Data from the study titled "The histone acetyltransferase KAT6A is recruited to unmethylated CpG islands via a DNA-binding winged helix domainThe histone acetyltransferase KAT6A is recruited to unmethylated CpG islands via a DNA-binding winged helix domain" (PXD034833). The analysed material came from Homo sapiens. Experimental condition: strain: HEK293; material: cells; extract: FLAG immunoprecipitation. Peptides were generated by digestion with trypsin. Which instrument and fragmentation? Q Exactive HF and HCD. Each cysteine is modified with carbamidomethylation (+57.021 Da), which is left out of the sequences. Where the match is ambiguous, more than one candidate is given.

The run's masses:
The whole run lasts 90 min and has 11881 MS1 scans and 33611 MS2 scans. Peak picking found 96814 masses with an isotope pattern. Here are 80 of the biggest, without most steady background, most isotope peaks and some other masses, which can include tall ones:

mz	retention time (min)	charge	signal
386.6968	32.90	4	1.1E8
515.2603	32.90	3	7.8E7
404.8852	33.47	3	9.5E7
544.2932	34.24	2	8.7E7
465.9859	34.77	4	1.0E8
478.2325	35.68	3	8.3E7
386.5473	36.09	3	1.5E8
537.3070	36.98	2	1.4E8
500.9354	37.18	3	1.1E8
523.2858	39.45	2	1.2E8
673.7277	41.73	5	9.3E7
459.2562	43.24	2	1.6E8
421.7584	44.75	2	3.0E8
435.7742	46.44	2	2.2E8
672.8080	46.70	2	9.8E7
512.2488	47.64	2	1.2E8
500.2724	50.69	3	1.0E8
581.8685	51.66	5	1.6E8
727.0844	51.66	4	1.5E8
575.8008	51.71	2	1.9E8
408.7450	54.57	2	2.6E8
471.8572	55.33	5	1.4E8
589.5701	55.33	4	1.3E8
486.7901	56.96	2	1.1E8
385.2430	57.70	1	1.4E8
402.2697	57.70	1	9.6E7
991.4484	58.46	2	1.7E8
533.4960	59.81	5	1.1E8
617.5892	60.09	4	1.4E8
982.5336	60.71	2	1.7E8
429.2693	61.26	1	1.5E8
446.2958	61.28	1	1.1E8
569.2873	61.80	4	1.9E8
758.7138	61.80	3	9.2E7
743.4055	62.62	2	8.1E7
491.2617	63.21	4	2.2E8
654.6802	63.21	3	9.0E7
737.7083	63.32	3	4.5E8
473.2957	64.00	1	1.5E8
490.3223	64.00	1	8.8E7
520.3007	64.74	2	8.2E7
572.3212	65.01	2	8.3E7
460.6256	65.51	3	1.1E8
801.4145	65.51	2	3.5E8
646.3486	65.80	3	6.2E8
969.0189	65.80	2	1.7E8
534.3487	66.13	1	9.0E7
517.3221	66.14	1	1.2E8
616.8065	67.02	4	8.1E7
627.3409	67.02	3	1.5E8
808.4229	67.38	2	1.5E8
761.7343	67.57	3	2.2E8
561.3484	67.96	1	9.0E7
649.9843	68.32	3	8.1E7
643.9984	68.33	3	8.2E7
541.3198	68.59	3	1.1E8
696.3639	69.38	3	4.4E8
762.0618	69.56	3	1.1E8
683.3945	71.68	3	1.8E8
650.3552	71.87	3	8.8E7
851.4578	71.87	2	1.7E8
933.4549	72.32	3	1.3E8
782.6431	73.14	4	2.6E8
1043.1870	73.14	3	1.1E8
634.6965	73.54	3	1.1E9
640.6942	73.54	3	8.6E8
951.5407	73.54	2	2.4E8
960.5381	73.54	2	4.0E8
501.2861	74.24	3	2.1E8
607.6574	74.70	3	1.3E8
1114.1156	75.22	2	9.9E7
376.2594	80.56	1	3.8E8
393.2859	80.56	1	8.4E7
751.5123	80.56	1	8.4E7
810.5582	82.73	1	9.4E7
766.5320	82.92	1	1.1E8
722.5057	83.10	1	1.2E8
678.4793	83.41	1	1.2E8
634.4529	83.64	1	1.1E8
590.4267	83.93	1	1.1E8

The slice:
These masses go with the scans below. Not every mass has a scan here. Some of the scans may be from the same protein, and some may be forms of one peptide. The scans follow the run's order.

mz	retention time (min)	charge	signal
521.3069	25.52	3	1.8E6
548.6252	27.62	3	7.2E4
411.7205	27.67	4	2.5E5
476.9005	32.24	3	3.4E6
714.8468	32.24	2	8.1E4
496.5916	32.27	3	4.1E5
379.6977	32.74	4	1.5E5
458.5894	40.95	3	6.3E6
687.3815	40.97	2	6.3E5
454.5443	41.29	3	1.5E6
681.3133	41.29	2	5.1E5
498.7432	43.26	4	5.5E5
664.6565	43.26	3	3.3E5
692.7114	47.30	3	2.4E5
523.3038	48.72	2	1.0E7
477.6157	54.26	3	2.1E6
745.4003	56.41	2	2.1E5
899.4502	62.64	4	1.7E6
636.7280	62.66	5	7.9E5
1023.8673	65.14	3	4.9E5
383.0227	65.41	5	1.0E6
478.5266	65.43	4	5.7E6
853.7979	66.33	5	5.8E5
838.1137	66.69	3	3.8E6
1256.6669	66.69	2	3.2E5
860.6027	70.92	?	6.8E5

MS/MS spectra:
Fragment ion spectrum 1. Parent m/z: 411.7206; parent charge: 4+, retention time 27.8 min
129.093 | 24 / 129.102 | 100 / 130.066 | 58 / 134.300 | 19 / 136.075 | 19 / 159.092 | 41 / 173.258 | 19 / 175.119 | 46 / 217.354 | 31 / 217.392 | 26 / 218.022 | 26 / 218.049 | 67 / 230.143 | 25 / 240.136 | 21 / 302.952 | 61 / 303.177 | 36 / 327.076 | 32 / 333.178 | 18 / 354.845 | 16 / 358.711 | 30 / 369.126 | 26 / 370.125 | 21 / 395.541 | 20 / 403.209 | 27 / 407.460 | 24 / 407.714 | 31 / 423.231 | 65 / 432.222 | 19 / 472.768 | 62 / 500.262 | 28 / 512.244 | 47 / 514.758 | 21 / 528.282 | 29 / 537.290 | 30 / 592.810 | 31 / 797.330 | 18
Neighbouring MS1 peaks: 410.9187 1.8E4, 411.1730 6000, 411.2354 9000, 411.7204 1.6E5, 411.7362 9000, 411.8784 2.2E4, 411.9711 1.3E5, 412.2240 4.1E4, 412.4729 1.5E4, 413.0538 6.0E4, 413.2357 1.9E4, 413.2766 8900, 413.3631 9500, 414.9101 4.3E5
Ions assigned: 175.12 is y1; 230.14 is y3++; 358.71 is y5++; 423.23 is y6++; 472.77 is y7++; 537.29 is y8++; 528.28 is y8-H2O++; 592.81 is y9-NH3++; 240.14 is b2-NH3; 407.46 is precursor-NH3++++; 159.09 is imm. W; 407.71 is precursor-NH3++++ isotope
ID: KQWQEVEKEQRR
Assignment confidence: 99%
From: Calmodulin-regulated spectrin-associated protein 3 (CAMSAP3, Q9P1Y5)

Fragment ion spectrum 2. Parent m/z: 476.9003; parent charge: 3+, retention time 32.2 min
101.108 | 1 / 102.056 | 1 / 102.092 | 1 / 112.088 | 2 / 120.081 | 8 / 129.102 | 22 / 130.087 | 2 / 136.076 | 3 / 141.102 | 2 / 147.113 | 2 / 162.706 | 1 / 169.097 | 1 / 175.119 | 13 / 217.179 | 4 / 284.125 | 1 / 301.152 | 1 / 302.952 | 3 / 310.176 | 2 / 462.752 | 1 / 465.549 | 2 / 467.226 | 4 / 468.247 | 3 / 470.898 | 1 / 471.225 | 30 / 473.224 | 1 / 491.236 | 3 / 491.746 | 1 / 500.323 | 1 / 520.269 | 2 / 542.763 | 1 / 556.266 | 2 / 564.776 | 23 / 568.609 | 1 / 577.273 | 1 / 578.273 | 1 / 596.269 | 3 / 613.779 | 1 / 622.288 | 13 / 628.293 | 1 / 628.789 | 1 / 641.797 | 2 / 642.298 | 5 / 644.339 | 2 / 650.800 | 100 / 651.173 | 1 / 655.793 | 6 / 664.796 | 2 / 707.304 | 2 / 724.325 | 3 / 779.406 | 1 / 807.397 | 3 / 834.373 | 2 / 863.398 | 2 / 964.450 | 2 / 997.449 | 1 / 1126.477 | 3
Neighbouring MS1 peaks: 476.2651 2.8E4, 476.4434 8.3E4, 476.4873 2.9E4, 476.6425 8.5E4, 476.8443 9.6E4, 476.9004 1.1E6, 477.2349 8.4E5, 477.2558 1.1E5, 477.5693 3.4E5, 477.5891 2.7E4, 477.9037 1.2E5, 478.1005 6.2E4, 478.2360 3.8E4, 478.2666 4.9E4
Ions assigned: 175.12 is y1; 467.23 is y3; 596.27 is y4; 724.33 is y5; 491.24 is y7++; 564.78 is y8++; 622.29 is y9++; 650.80 is y10++; 301.15 is b3; 707.30 is y5-NH3; 863.40 is y6-NH3; 964.45 is y7-NH3; 556.27 is y8-NH3++; 613.78 is y9-NH3++; 641.80 is y10-H2O++; 169.10 is b2-NH3; 284.13 is b3-NH3; 473.22 is b8-NH3++; 101.11 is a1; 470.90 is precursor-H2O+++; 471.23 is precursor-NH3+++; 577.27 is RQEY internal; 102.06 is imm. E; 112.09 is imm. R-NH3; 120.08 is imm. F; 136.08 is imm. Y
ID: KGDFTRQEYER
Assignment confidence: 99%
From: Calmodulin-regulated spectrin-associated protein 3 (CAMSAP3, Q9P1Y5)

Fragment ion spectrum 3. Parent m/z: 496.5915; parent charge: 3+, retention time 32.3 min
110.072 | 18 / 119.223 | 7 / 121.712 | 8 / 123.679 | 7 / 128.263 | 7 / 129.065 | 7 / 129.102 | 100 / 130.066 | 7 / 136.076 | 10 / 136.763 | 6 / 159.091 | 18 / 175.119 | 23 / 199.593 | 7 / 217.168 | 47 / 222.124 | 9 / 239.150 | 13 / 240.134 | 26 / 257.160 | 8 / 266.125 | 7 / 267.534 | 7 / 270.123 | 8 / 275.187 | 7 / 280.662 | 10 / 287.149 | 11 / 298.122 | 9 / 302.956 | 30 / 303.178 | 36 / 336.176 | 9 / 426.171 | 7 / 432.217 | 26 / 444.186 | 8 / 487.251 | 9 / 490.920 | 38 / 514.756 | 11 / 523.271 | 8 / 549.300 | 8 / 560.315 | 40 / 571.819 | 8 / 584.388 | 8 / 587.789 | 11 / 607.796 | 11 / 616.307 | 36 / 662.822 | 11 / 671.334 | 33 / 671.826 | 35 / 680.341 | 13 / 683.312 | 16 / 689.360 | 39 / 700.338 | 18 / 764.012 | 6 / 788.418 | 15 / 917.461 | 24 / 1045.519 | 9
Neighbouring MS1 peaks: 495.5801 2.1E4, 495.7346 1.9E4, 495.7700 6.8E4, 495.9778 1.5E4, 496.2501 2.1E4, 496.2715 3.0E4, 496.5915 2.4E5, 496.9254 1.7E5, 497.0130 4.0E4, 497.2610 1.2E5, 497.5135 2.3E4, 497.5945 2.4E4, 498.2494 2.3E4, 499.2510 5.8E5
Ions assigned: 175.12 is y1; 303.18 is y2; 432.22 is y3; 560.32 is y4; 280.66 is y4++; 689.36 is y5; 788.42 is y6; 917.46 is y7; 1045.52 is y8; 523.27 is y8++; 616.31 is y9++; 680.34 is y10++; 257.16 is b2; 222.12 is b3++; 700.34 is b5; 671.33 is y5-H2O; 336.18 is y5-H2O++; 514.76 is y8-NH3++; 607.80 is y9-NH3++; 671.83 is y10-NH3++; 239.15 is b2-H2O; 240.13 is b2-NH3; 683.31 is b5-NH3; 490.92 is precursor-NH3+++; 444.19 is WQE internal; 159.09 is imm. W
ID: KQWQEVEKEQR
Assignment confidence: 99%
From: Calmodulin-regulated spectrin-associated protein 3 (CAMSAP3, Q9P1Y5)

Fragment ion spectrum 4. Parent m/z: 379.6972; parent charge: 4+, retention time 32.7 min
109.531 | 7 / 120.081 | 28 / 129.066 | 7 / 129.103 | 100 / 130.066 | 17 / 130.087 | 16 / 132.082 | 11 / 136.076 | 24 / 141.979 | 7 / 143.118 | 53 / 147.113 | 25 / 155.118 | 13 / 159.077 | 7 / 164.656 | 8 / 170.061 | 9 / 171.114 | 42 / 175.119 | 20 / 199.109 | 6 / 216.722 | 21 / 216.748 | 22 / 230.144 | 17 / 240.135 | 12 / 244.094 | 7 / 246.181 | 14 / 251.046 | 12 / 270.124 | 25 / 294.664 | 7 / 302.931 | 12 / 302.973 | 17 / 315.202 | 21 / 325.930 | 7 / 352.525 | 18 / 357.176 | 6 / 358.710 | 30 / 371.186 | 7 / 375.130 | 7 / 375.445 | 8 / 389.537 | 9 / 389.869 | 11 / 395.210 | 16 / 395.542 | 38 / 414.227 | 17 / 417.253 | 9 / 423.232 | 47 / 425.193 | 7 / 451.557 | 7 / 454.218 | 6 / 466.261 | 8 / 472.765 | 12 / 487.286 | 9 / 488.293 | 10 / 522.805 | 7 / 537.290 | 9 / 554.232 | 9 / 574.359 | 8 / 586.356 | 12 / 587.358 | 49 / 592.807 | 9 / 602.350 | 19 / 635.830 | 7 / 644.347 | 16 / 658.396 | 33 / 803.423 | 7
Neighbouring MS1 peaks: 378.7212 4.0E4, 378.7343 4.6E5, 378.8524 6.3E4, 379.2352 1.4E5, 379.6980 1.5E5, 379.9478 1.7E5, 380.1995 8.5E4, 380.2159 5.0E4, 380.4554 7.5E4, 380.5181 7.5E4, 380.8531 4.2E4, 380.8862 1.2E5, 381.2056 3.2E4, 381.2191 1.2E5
Compared with scan 1, this peptide measures about 128.09 Da lighter. Shared peaks include that scan's y1, y3++, y5++, y6++, y7++ and y8++.
Ions assigned: 175.12 is y1; 230.14 is y3++; 294.66 is y4++; 358.71 is y5++; 423.23 is y6++; 472.77 is y7++; 537.29 is y8++; 414.23 is y6-H2O++; 592.81 is y9-NH3++; 425.19 is b3-H2O; 554.23 is b4-H2O; 375.45 is precursor-NH3++++
ID: QWQEVEKEQRR
Assignment confidence: 99%
From: Calmodulin-regulated spectrin-associated protein 3 (CAMSAP3, Q9P1Y5)

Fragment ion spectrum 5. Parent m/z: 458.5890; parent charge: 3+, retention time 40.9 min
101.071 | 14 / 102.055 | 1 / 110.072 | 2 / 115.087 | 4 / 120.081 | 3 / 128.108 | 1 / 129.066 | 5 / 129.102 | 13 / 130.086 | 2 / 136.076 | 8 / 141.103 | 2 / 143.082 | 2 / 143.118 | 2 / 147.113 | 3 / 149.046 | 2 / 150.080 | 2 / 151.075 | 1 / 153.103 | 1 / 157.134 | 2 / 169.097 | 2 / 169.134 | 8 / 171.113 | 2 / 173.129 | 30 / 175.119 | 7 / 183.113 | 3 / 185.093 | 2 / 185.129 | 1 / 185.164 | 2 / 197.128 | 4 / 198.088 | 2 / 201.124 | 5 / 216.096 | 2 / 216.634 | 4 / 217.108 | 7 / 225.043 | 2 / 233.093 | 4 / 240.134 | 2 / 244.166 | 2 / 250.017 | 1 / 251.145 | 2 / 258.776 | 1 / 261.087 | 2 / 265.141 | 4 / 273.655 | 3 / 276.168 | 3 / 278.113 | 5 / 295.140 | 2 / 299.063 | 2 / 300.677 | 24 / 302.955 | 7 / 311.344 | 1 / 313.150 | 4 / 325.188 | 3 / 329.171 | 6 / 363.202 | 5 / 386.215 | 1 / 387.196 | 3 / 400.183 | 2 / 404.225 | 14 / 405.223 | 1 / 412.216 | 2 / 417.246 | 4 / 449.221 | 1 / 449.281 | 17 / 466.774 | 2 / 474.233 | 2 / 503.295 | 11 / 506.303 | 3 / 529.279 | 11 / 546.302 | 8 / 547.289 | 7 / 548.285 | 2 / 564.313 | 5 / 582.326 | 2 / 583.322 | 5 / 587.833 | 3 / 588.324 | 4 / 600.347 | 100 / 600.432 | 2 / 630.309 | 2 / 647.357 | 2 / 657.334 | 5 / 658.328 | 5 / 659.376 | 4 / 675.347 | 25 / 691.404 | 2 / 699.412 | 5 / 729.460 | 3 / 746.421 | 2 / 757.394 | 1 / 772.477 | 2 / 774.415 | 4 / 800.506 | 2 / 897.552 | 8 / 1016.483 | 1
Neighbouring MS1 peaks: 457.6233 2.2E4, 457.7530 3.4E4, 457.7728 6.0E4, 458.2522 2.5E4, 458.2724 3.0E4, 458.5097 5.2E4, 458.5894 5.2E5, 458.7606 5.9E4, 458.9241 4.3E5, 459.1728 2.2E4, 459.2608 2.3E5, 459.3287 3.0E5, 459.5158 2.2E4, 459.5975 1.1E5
Ions assigned: 175.12 is y1; 404.23 is y3; 503.30 is y4; 600.35 is y5; 300.68 is y5++; 699.41 is y6; 276.17 is b2; 363.20 is b3; 547.29 is b5; 675.35 is b6; 774.42 is b7; 386.22 is y3-H2O; 387.20 is y3-NH3; 583.32 is y5-NH3; 529.28 is b5-H2O; 265.14 is b5-H2O++; 657.33 is b6-H2O; 329.17 is b6-H2O++; 757.39 is b7-NH3; 746.42 is a7; 169.13 is VP-CO internal; 185.09 is SP internal; 197.13 is VP internal; 198.09 is SQ-H2O internal; 216.10 is SQ internal; 295.14 is PSQ-H2O internal; 313.15 is PSQ internal; 325.19 is QVP internal; 400.18 is SPSQ internal; 412.22 is PSQV internal; 101.07 is imm. Q; 120.08 is imm. F
ID: KFSPSQVPVQTR
Assignment confidence: 99%
From: Calmodulin-regulated spectrin-associated protein 3 (CAMSAP3, Q9P1Y5)

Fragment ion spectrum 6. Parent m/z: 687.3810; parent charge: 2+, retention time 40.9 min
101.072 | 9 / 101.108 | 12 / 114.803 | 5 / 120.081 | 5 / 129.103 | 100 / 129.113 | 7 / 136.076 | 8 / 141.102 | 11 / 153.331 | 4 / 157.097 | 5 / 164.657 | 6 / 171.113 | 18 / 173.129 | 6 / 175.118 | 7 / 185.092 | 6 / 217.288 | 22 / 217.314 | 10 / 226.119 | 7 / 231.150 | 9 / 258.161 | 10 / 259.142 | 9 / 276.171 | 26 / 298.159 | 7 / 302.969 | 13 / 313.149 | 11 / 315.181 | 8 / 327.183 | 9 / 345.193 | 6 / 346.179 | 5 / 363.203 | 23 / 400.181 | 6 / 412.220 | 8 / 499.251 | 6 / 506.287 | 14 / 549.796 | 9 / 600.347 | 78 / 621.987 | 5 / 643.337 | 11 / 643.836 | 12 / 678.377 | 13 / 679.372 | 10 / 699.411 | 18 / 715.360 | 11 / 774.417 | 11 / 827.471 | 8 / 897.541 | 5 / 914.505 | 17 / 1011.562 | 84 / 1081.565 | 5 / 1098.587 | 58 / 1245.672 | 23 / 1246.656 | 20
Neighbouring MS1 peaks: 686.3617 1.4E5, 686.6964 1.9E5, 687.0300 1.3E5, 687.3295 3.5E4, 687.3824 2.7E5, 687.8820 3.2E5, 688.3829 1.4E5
The same neutral mass as scan 5, in a different charge state and at about the same time. Shared peaks include that scan's b2, b3, b7, y1, y5 and y6.
Ions assigned: 175.12 is y1; 600.35 is y5; 699.41 is y6; 827.47 is y7; 914.51 is y8; 1011.56 is y9; 506.29 is y9++; 1245.67 is y11; 276.17 is b2; 363.20 is b3; 774.42 is b7; 1098.59 is b10; 549.80 is b10++; 258.16 is b2-H2O; 259.14 is b2-NH3; 345.19 is b3-H2O; 346.18 is b3-NH3; 1081.57 is b10-NH3; 101.11 is a1; 678.38 is precursor-H2O++; 157.10 is SP-CO internal; 185.09 is SP internal; 313.15 is PSQ internal; 400.18 is SPSQ internal; 412.22 is PSQV internal; 101.07 is imm. Q; 120.08 is imm. F; 129.11 is imm. R
ID: KFSPSQVPVQTR
Assignment confidence: 99%
From: Calmodulin-regulated spectrin-associated protein 3 (CAMSAP3, Q9P1Y5)

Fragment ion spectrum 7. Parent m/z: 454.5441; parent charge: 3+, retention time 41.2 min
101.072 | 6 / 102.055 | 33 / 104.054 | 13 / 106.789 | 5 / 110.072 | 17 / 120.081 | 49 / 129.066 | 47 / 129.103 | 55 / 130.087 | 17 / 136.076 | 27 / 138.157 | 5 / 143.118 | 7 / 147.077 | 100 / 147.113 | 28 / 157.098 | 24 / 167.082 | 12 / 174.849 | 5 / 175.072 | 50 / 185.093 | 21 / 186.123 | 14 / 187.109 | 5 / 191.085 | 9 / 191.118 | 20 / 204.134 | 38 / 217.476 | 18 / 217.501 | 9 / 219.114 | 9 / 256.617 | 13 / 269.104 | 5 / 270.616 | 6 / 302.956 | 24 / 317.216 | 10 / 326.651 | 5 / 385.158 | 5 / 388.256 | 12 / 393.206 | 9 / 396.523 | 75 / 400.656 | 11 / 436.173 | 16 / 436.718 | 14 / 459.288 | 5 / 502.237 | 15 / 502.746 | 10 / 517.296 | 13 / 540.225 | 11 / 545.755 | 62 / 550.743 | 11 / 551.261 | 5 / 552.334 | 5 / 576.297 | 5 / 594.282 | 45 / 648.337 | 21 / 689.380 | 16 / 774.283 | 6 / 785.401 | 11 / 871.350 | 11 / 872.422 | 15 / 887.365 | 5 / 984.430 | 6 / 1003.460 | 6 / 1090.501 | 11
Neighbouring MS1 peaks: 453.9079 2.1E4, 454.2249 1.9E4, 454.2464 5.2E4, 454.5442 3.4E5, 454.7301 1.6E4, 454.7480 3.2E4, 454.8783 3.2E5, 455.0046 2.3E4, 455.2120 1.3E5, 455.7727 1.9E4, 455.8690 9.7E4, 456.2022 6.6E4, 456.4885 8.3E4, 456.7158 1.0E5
Ions assigned: 147.11 is y1; 204.13 is y2; 317.22 is y3; 388.26 is y4; 517.30 is y5; 648.34 is y6; 785.40 is y7; 393.21 is y7++; 872.42 is y8; 436.72 is y8++; 1003.46 is y9; 502.24 is y9++; 1090.50 is y10; 545.76 is y10++; 594.28 is y11++; 396.52 is y11+++; 175.07 is b2; 129.10 is y1-H2O; 130.09 is y1-NH3; 186.12 is y2-H2O; 187.11 is y2-NH3; 147.08 is a2; 157.10 is SP-CO internal; 167.08 is SP-H2O internal; 185.09 is SP internal; 269.10 is HM internal; 540.23 is PSMSH internal; 102.06 is imm. E; 104.05 is imm. M; 110.07 is imm. H
ID: SSPSMSHMEALGK
Assignment confidence: 99%
From: Calmodulin-regulated spectrin-associated protein 3 (CAMSAP3, Q9P1Y5)

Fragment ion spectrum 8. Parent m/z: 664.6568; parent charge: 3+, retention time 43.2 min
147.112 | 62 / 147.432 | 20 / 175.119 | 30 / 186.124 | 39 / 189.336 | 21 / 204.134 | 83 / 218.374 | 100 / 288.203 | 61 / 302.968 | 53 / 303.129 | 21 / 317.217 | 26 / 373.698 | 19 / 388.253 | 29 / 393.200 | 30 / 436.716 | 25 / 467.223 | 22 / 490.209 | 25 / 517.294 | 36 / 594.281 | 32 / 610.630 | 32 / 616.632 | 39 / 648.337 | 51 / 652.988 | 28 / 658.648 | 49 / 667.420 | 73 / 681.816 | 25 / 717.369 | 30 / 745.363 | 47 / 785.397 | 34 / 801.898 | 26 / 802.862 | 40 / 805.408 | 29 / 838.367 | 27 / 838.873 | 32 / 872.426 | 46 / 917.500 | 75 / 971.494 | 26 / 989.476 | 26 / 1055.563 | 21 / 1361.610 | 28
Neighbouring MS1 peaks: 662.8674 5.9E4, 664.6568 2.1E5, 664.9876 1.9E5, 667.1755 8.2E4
Relative to scan 7, the neutral mass is about 630.34 Da heavier. Recurring here: that scan's y4, y5, y6, y7, y7++, y8, y8++ and y11++. Shifted by that mass: scan 7's b2 to 805.41 (b9 here).
Ions assigned: 147.11 is y1; 204.13 is y2; 317.22 is y3; 388.25 is y4; 517.29 is y5; 648.34 is y6; 785.40 is y7; 393.20 is y7++; 872.43 is y8; 436.72 is y8++; 594.28 is y11++; 1361.61 is y13; 745.36 is y14++; 801.90 is y15++; 616.63 is y18+++; 303.13 is b4; 805.41 is b9; 989.48 is b11; 802.86 is b16++; 838.37 is b17++; 186.12 is y2-H2O; 658.65 is precursor-H2O+++; 838.87 is b17++ isotope
ID: GSTGSLKSSPSMSHMEALGK
Assignment confidence: 99%
From: Calmodulin-regulated spectrin-associated protein 3 (CAMSAP3, Q9P1Y5)

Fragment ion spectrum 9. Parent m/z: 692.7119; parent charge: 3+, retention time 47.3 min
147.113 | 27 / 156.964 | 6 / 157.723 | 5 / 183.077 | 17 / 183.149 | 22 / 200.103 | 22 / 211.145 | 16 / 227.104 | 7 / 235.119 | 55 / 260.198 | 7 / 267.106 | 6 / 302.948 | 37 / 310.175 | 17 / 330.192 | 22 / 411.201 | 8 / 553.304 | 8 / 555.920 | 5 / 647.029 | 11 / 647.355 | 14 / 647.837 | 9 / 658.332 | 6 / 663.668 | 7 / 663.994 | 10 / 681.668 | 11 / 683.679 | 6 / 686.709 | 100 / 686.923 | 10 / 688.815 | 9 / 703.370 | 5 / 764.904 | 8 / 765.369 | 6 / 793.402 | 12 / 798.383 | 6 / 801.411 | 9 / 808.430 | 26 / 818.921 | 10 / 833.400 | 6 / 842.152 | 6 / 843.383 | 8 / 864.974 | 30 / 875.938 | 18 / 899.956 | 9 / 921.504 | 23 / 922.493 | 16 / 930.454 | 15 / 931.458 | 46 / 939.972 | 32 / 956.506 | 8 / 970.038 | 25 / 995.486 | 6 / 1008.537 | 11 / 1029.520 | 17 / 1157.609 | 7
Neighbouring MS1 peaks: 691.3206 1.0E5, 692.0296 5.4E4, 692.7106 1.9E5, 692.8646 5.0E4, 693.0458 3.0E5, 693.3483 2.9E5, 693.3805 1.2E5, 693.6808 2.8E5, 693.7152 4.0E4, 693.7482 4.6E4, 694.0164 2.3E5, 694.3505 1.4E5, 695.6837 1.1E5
Ions assigned: 147.11 is y1; 260.20 is y2; 764.90 is y16++; 808.43 is y17++; 864.97 is y18++; 921.50 is y19++; 970.04 is y20++; 647.03 is y20+++; 235.12 is b2; 330.19 is b3-H2O; 956.51 is b10-H2O; 899.96 is b19-H2O++; 686.71 is precursor-H2O+++
ID: HPLLSSGGPQSPLRGSTGSLK
Assignment confidence: 90%
From: Calmodulin-regulated spectrin-associated protein 3 (CAMSAP3, Q9P1Y5)

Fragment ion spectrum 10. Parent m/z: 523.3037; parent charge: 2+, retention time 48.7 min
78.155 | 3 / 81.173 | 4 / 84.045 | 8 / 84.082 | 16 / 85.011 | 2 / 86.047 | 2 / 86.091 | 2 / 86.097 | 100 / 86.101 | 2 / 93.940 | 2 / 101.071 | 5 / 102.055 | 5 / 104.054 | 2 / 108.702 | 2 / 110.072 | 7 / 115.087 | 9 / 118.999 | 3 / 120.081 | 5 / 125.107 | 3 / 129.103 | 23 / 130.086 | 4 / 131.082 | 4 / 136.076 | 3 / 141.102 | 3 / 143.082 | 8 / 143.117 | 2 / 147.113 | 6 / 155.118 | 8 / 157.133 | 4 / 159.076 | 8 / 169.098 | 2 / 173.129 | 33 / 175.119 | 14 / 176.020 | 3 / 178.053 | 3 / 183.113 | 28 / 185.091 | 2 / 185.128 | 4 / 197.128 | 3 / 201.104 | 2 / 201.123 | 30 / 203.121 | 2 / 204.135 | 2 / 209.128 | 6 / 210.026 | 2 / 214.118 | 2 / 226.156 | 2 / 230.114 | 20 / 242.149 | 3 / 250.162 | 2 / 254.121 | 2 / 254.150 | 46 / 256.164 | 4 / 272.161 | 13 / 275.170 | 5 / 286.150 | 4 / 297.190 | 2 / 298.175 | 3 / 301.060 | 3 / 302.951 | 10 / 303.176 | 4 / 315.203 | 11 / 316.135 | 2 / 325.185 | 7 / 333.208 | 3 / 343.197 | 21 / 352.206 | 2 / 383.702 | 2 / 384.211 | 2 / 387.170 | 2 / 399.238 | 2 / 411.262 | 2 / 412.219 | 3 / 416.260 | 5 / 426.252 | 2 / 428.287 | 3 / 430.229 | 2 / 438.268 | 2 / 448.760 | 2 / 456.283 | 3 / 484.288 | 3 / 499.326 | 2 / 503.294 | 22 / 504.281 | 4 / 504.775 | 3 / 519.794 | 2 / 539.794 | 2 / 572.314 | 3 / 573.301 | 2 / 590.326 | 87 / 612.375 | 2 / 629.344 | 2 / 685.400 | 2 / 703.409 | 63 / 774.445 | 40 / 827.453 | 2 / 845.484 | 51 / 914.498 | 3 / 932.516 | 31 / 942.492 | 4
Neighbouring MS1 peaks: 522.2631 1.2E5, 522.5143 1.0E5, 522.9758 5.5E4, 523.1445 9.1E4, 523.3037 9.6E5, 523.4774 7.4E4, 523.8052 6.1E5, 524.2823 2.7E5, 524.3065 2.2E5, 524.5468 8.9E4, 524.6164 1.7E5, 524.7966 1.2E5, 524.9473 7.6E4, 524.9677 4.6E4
Ions assigned: 175.12 is y1; 303.18 is y2; 416.26 is y3; 503.29 is y4; 590.33 is y5; 703.41 is y6; 352.21 is y6++; 774.45 is y7; 845.48 is y8; 932.52 is y9; 201.12 is b2; 272.16 is b3; 343.20 is b4; 456.28 is b5; 286.15 is y2-NH3; 399.24 is y3-NH3; 572.31 is y5-H2O; 573.30 is y5-NH3; 685.40 is y6-H2O; 914.50 is y9-H2O; 183.11 is b2-H2O; 254.15 is b3-H2O; 325.19 is b4-H2O; 438.27 is b5-H2O; 173.13 is a2; 315.20 is a4; 428.29 is a5; 115.09 is AA-CO internal; 131.08 is SA-CO internal; 143.08 is AA internal; 157.13 is AL-CO internal; 159.08 is SA internal; 185.13 is AL internal; 230.11 is SAA internal; 242.15 is LQ internal; 256.16 is AAL internal; 84.05 is imm. Q-NH3; 86.10 is imm. L/I; 101.07 is imm. Q
ID: LSAALSSLQR
Assignment confidence: 99%
From: Calmodulin-regulated spectrin-associated protein 3 (CAMSAP3, Q9P1Y5)

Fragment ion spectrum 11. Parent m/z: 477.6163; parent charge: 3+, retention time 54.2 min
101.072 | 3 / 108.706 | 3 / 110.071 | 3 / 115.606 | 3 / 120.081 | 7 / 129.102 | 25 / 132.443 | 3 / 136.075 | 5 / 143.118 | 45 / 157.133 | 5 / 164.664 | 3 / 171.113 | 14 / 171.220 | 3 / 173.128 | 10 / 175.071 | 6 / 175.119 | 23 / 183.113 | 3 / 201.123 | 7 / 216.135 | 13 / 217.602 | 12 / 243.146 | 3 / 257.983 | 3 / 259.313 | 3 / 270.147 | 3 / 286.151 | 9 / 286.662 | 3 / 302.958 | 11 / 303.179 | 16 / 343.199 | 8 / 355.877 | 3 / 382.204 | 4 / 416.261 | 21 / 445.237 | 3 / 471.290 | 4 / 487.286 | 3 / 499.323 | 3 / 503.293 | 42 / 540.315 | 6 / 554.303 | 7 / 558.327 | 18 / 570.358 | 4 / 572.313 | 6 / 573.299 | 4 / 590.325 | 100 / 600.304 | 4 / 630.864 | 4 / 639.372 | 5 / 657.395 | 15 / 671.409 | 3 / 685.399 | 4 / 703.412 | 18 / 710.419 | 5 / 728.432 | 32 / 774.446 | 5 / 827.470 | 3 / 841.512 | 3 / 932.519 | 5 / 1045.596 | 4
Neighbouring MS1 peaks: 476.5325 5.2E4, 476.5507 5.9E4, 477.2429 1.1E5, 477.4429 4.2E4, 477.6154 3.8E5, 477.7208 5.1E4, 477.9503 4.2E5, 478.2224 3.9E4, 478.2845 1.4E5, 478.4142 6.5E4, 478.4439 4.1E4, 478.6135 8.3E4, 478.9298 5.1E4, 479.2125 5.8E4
Against scan 10, this peptide measures about 385.23 Da heavier. Shared peaks include that scan's y1, y2, y3, y4, y5, y6, y7 and y9. Moved by the same mass: scan 10's b3 to 657.40 (b7 here), b4 to 728.43 (b8 here), b5 to 841.51 (b9 here).
Ions assigned: 175.12 is y1; 303.18 is y2; 416.26 is y3; 503.29 is y4; 590.33 is y5; 703.41 is y6; 774.45 is y7; 932.52 is y9; 1045.60 is y10; 630.86 is y12++; 171.11 is b2; 499.32 is b5; 657.40 is b7; 728.43 is b8; 841.51 is b9; 286.15 is y2-NH3; 243.15 is y4-H2O++; 572.31 is y5-H2O; 573.30 is y5-NH3; 286.66 is y5-H2O++; 685.40 is y6-H2O; 343.20 is y6-H2O++; 827.47 is y8-H2O; 639.37 is b7-H2O; 710.42 is b8-H2O; 143.12 is a2; 173.13 is LS-CO internal; 175.07 is SS internal; 183.11 is LS-H2O internal; 201.12 is LS internal; 216.14 is SK internal; 101.07 is imm. Q
ID: AVSKLSAALSSLQR
Assignment confidence: 99%
From: Calmodulin-regulated spectrin-associated protein 3 (CAMSAP3, Q9P1Y5)

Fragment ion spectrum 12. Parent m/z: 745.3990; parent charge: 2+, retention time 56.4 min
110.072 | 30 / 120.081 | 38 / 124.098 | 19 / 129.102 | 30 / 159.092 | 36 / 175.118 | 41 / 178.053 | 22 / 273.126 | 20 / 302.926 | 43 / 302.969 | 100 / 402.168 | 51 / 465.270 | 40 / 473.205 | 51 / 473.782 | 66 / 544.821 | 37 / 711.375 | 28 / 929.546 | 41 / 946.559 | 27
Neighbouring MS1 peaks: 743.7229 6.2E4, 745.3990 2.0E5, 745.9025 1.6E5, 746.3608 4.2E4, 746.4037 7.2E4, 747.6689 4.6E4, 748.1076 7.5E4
Ions assigned: 175.12 is y1; 946.56 is y9; 473.78 is y9++; 544.82 is y11++; 273.13 is b2; 402.17 is b3; 473.21 is b4; 465.27 is y9-NH3++
ID: [Acetyl]-MVEAAPPGPGPLRR
Assignment confidence: 90%
From: Calmodulin-regulated spectrin-associated protein 3 (CAMSAP3, Q9P1Y5)

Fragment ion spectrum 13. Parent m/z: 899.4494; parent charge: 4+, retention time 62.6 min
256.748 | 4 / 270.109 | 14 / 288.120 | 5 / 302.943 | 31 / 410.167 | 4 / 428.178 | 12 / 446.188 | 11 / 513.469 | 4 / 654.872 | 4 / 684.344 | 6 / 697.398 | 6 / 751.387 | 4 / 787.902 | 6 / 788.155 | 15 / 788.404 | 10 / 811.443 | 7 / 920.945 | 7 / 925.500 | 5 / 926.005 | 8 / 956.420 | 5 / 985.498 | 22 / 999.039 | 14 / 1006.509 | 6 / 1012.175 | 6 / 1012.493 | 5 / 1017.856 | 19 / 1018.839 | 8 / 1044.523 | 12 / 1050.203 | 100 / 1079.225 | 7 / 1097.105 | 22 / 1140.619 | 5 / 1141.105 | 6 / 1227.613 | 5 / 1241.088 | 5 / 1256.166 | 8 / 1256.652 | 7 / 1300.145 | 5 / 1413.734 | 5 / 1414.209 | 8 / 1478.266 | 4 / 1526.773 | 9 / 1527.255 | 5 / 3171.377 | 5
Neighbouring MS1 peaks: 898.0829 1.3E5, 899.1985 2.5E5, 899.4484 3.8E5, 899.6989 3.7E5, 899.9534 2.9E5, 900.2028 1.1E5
Ions assigned: 697.40 is y6; 811.44 is y8; 985.50 is y10; 654.87 is y13++; 925.50 is y17++; 999.04 is y18++; 1097.11 is y20++; 1140.62 is y21++; 1256.17 is y24++; 1413.73 is y27++; 1017.86 is y29+++; 1050.20 is y30+++; 1079.23 is y31+++; 288.12 is b3; 446.19 is b5; 270.11 is b3-H2O; 428.18 is b5-H2O; 926.01 is y17++ isotope
ID: GTEASPPQNNSGSSSPVFTFRHPLLSSGGPQSPLR with an M+1 precursor
Assignment confidence: 35%
Other candidates: GTEASPPQN[Deamidated]NSGSSSPVFTFRHPLLSSGGPQSPLR, probability 30%; GTEASPPQNN[Deamidated]SGSSSPVFTFRHPLLSSGGPQSPLR, probability 25%
From: Calmodulin-regulated spectrin-associated protein 3 (CAMSAP3, Q9P1Y5)

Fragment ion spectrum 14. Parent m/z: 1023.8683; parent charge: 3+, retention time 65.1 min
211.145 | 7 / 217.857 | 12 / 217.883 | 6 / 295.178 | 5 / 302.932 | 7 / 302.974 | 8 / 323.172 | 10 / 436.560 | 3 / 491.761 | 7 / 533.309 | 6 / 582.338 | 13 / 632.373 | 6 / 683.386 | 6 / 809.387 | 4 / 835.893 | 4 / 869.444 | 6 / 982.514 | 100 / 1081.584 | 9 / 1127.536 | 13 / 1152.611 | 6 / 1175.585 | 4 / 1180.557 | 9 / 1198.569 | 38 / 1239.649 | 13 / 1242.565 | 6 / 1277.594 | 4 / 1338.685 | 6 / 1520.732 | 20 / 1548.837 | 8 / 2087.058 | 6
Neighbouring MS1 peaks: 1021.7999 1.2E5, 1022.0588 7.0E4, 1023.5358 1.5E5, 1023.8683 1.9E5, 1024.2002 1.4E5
Ions assigned: 582.34 is y6; 683.39 is y7; 982.51 is y10; 491.76 is y10++; 1081.58 is y11; 1152.61 is y12; 1239.65 is y13; 1548.84 is y16; 869.44 is b8; 1127.54 is b10; 1198.57 is b11; 1520.73 is b15; 809.39 is b16++; 2087.06 is b21; 1180.56 is b11-H2O; 1277.59 is b12-H2O; 211.15 is PL internal; 323.17 is APGP internal; 533.31 is PGPAPL internal
ID: EEAARLAQEEAPGPAPLVSAVPMATPAPAAR with an M+1 precursor
Assignment confidence: 90%
From: Calmodulin-regulated spectrin-associated protein 3 (CAMSAP3, Q9P1Y5)

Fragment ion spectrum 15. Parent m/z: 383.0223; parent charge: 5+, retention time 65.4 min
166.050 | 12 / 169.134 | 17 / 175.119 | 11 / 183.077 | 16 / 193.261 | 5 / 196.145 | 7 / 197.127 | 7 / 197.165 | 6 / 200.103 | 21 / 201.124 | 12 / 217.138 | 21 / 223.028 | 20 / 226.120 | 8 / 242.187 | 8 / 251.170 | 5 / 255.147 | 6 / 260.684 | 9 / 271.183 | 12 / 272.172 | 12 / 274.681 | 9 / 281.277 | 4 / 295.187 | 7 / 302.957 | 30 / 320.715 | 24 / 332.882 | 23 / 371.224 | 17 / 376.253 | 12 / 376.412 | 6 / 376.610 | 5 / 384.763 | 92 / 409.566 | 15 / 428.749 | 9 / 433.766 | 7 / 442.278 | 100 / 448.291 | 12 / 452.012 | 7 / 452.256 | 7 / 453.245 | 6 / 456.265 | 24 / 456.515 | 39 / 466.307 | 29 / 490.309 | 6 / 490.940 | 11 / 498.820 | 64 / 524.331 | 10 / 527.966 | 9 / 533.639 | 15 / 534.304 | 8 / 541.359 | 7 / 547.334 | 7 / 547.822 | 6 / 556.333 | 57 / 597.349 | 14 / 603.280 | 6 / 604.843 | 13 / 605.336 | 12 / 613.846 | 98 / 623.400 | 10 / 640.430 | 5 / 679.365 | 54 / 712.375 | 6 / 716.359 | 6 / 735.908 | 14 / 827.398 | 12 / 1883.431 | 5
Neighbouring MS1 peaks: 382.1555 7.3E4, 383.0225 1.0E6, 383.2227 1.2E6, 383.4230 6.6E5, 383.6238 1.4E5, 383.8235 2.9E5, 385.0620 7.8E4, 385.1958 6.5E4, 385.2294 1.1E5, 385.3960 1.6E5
Ions assigned: 175.12 is y1; 272.17 is y2; 541.36 is y4; 271.18 is y4++; 640.43 is y5; 320.72 is y5++; 384.76 is y6++; 442.28 is y7++; 295.19 is y7+++; 498.82 is y8++; 332.88 is y8+++; 556.33 is y9++; 371.22 is y9+++; 613.85 is y10++; 409.57 is y10+++; 679.37 is y11++; 453.25 is y11+++; 735.91 is y12++; 490.94 is y12+++; 533.64 is y13+++; 200.10 is b2; 255.15 is y2-NH3; 524.33 is y4-NH3; 623.40 is y5-NH3; 376.25 is y6-NH3++; 433.77 is y7-NH3++; 490.31 is y8-NH3++; 547.82 is y9-NH3++; 604.84 is y10-H2O++; 605.34 is y10-NH3++; 183.08 is b2-NH3; 242.19 is LK internal
ID: AQLKLMDDLDKVLRPR
Assignment confidence: 99%
From: Calmodulin-regulated spectrin-associated protein 3 (CAMSAP3, Q9P1Y5)

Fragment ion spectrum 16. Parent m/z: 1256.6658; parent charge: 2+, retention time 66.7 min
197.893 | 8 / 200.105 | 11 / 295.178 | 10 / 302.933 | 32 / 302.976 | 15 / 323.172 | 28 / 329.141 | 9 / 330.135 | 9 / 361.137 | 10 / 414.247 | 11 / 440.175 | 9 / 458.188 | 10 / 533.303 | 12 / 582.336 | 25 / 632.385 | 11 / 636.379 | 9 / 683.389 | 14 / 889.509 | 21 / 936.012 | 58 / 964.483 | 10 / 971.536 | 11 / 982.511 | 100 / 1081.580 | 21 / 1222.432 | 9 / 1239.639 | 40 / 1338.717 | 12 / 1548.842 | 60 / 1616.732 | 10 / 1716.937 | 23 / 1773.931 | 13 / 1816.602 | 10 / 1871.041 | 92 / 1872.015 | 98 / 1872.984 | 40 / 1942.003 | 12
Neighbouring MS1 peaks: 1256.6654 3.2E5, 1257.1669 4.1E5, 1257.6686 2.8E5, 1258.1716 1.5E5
Ions assigned: 414.25 is y4; 582.34 is y6; 683.39 is y7; 982.51 is y10; 1081.58 is y11; 1239.64 is y13; 1338.72 is y14; 1548.84 is y16; 1716.94 is y18; 1871.04 is y20; 936.01 is y20++; 971.54 is y21++; 964.48 is b10; 295.18 is b3-H2O; 323.17 is APGP internal; 458.19 is AQEE internal; 533.30 is PGPAPL internal
ID: LAQEEAPGPAPLVSAVPMATPAPAAR
Assignment confidence: 90%
From: Calmodulin-regulated spectrin-associated protein 3 (CAMSAP3, Q9P1Y5)

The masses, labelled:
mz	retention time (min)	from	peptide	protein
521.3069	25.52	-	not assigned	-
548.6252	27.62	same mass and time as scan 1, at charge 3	KQWQEVEKEQRR	CAMSAP3
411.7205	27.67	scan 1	KQWQEVEKEQRR	CAMSAP3
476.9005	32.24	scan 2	KGDFTRQEYER	CAMSAP3
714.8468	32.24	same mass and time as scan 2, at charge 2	KGDFTRQEYER	CAMSAP3
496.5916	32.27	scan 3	KQWQEVEKEQR	CAMSAP3
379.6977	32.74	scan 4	QWQEVEKEQRR	CAMSAP3
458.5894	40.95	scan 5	KFSPSQVPVQTR	CAMSAP3
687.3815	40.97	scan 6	KFSPSQVPVQTR	CAMSAP3
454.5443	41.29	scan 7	SSPSMSHMEALGK	CAMSAP3
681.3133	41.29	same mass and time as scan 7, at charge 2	SSPSMSHMEALGK	CAMSAP3
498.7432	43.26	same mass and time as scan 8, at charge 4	GSTGSLKSSPSMSHMEALGK	CAMSAP3
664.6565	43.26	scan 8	GSTGSLKSSPSMSHMEALGK	CAMSAP3
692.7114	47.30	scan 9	HPLLSSGGPQSPLRGSTGSLK	CAMSAP3
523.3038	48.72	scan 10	LSAALSSLQR	CAMSAP3
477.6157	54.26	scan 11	AVSKLSAALSSLQR	CAMSAP3
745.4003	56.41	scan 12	[Acetyl]-MVEAAPPGPGPLRR	CAMSAP3
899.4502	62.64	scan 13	GTEASPPQNNSGSSSPVFTFRHPLLSSGGPQSPLR with an M+1 precursor (uncertain)	CAMSAP3
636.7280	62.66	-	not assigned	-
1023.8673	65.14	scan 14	EEAARLAQEEAPGPAPLVSAVPMATPAPAAR with an M+1 precursor	CAMSAP3
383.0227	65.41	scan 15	AQLKLMDDLDKVLRPR	CAMSAP3
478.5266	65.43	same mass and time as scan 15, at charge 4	AQLKLMDDLDKVLRPR	CAMSAP3
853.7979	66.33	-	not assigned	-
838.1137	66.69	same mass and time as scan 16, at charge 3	LAQEEAPGPAPLVSAVPMATPAPAAR	CAMSAP3
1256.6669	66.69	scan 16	LAQEEAPGPAPLVSAVPMATPAPAAR	CAMSAP3
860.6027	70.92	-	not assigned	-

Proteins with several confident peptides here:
- Scans 1, 2, 3, 4, 5, 6, 7, 8, 9, 10, 11, 12, 13, 14, 15 and 16: 15 peptides of Calmodulin-regulated spectrin-associated protein 3 (CAMSAP3, Q9P1Y5). These scans cover residues 1-14, 337-391, 702-715, 812-823, 921-963, 974-984 and 986-1001 of its 1249 residues.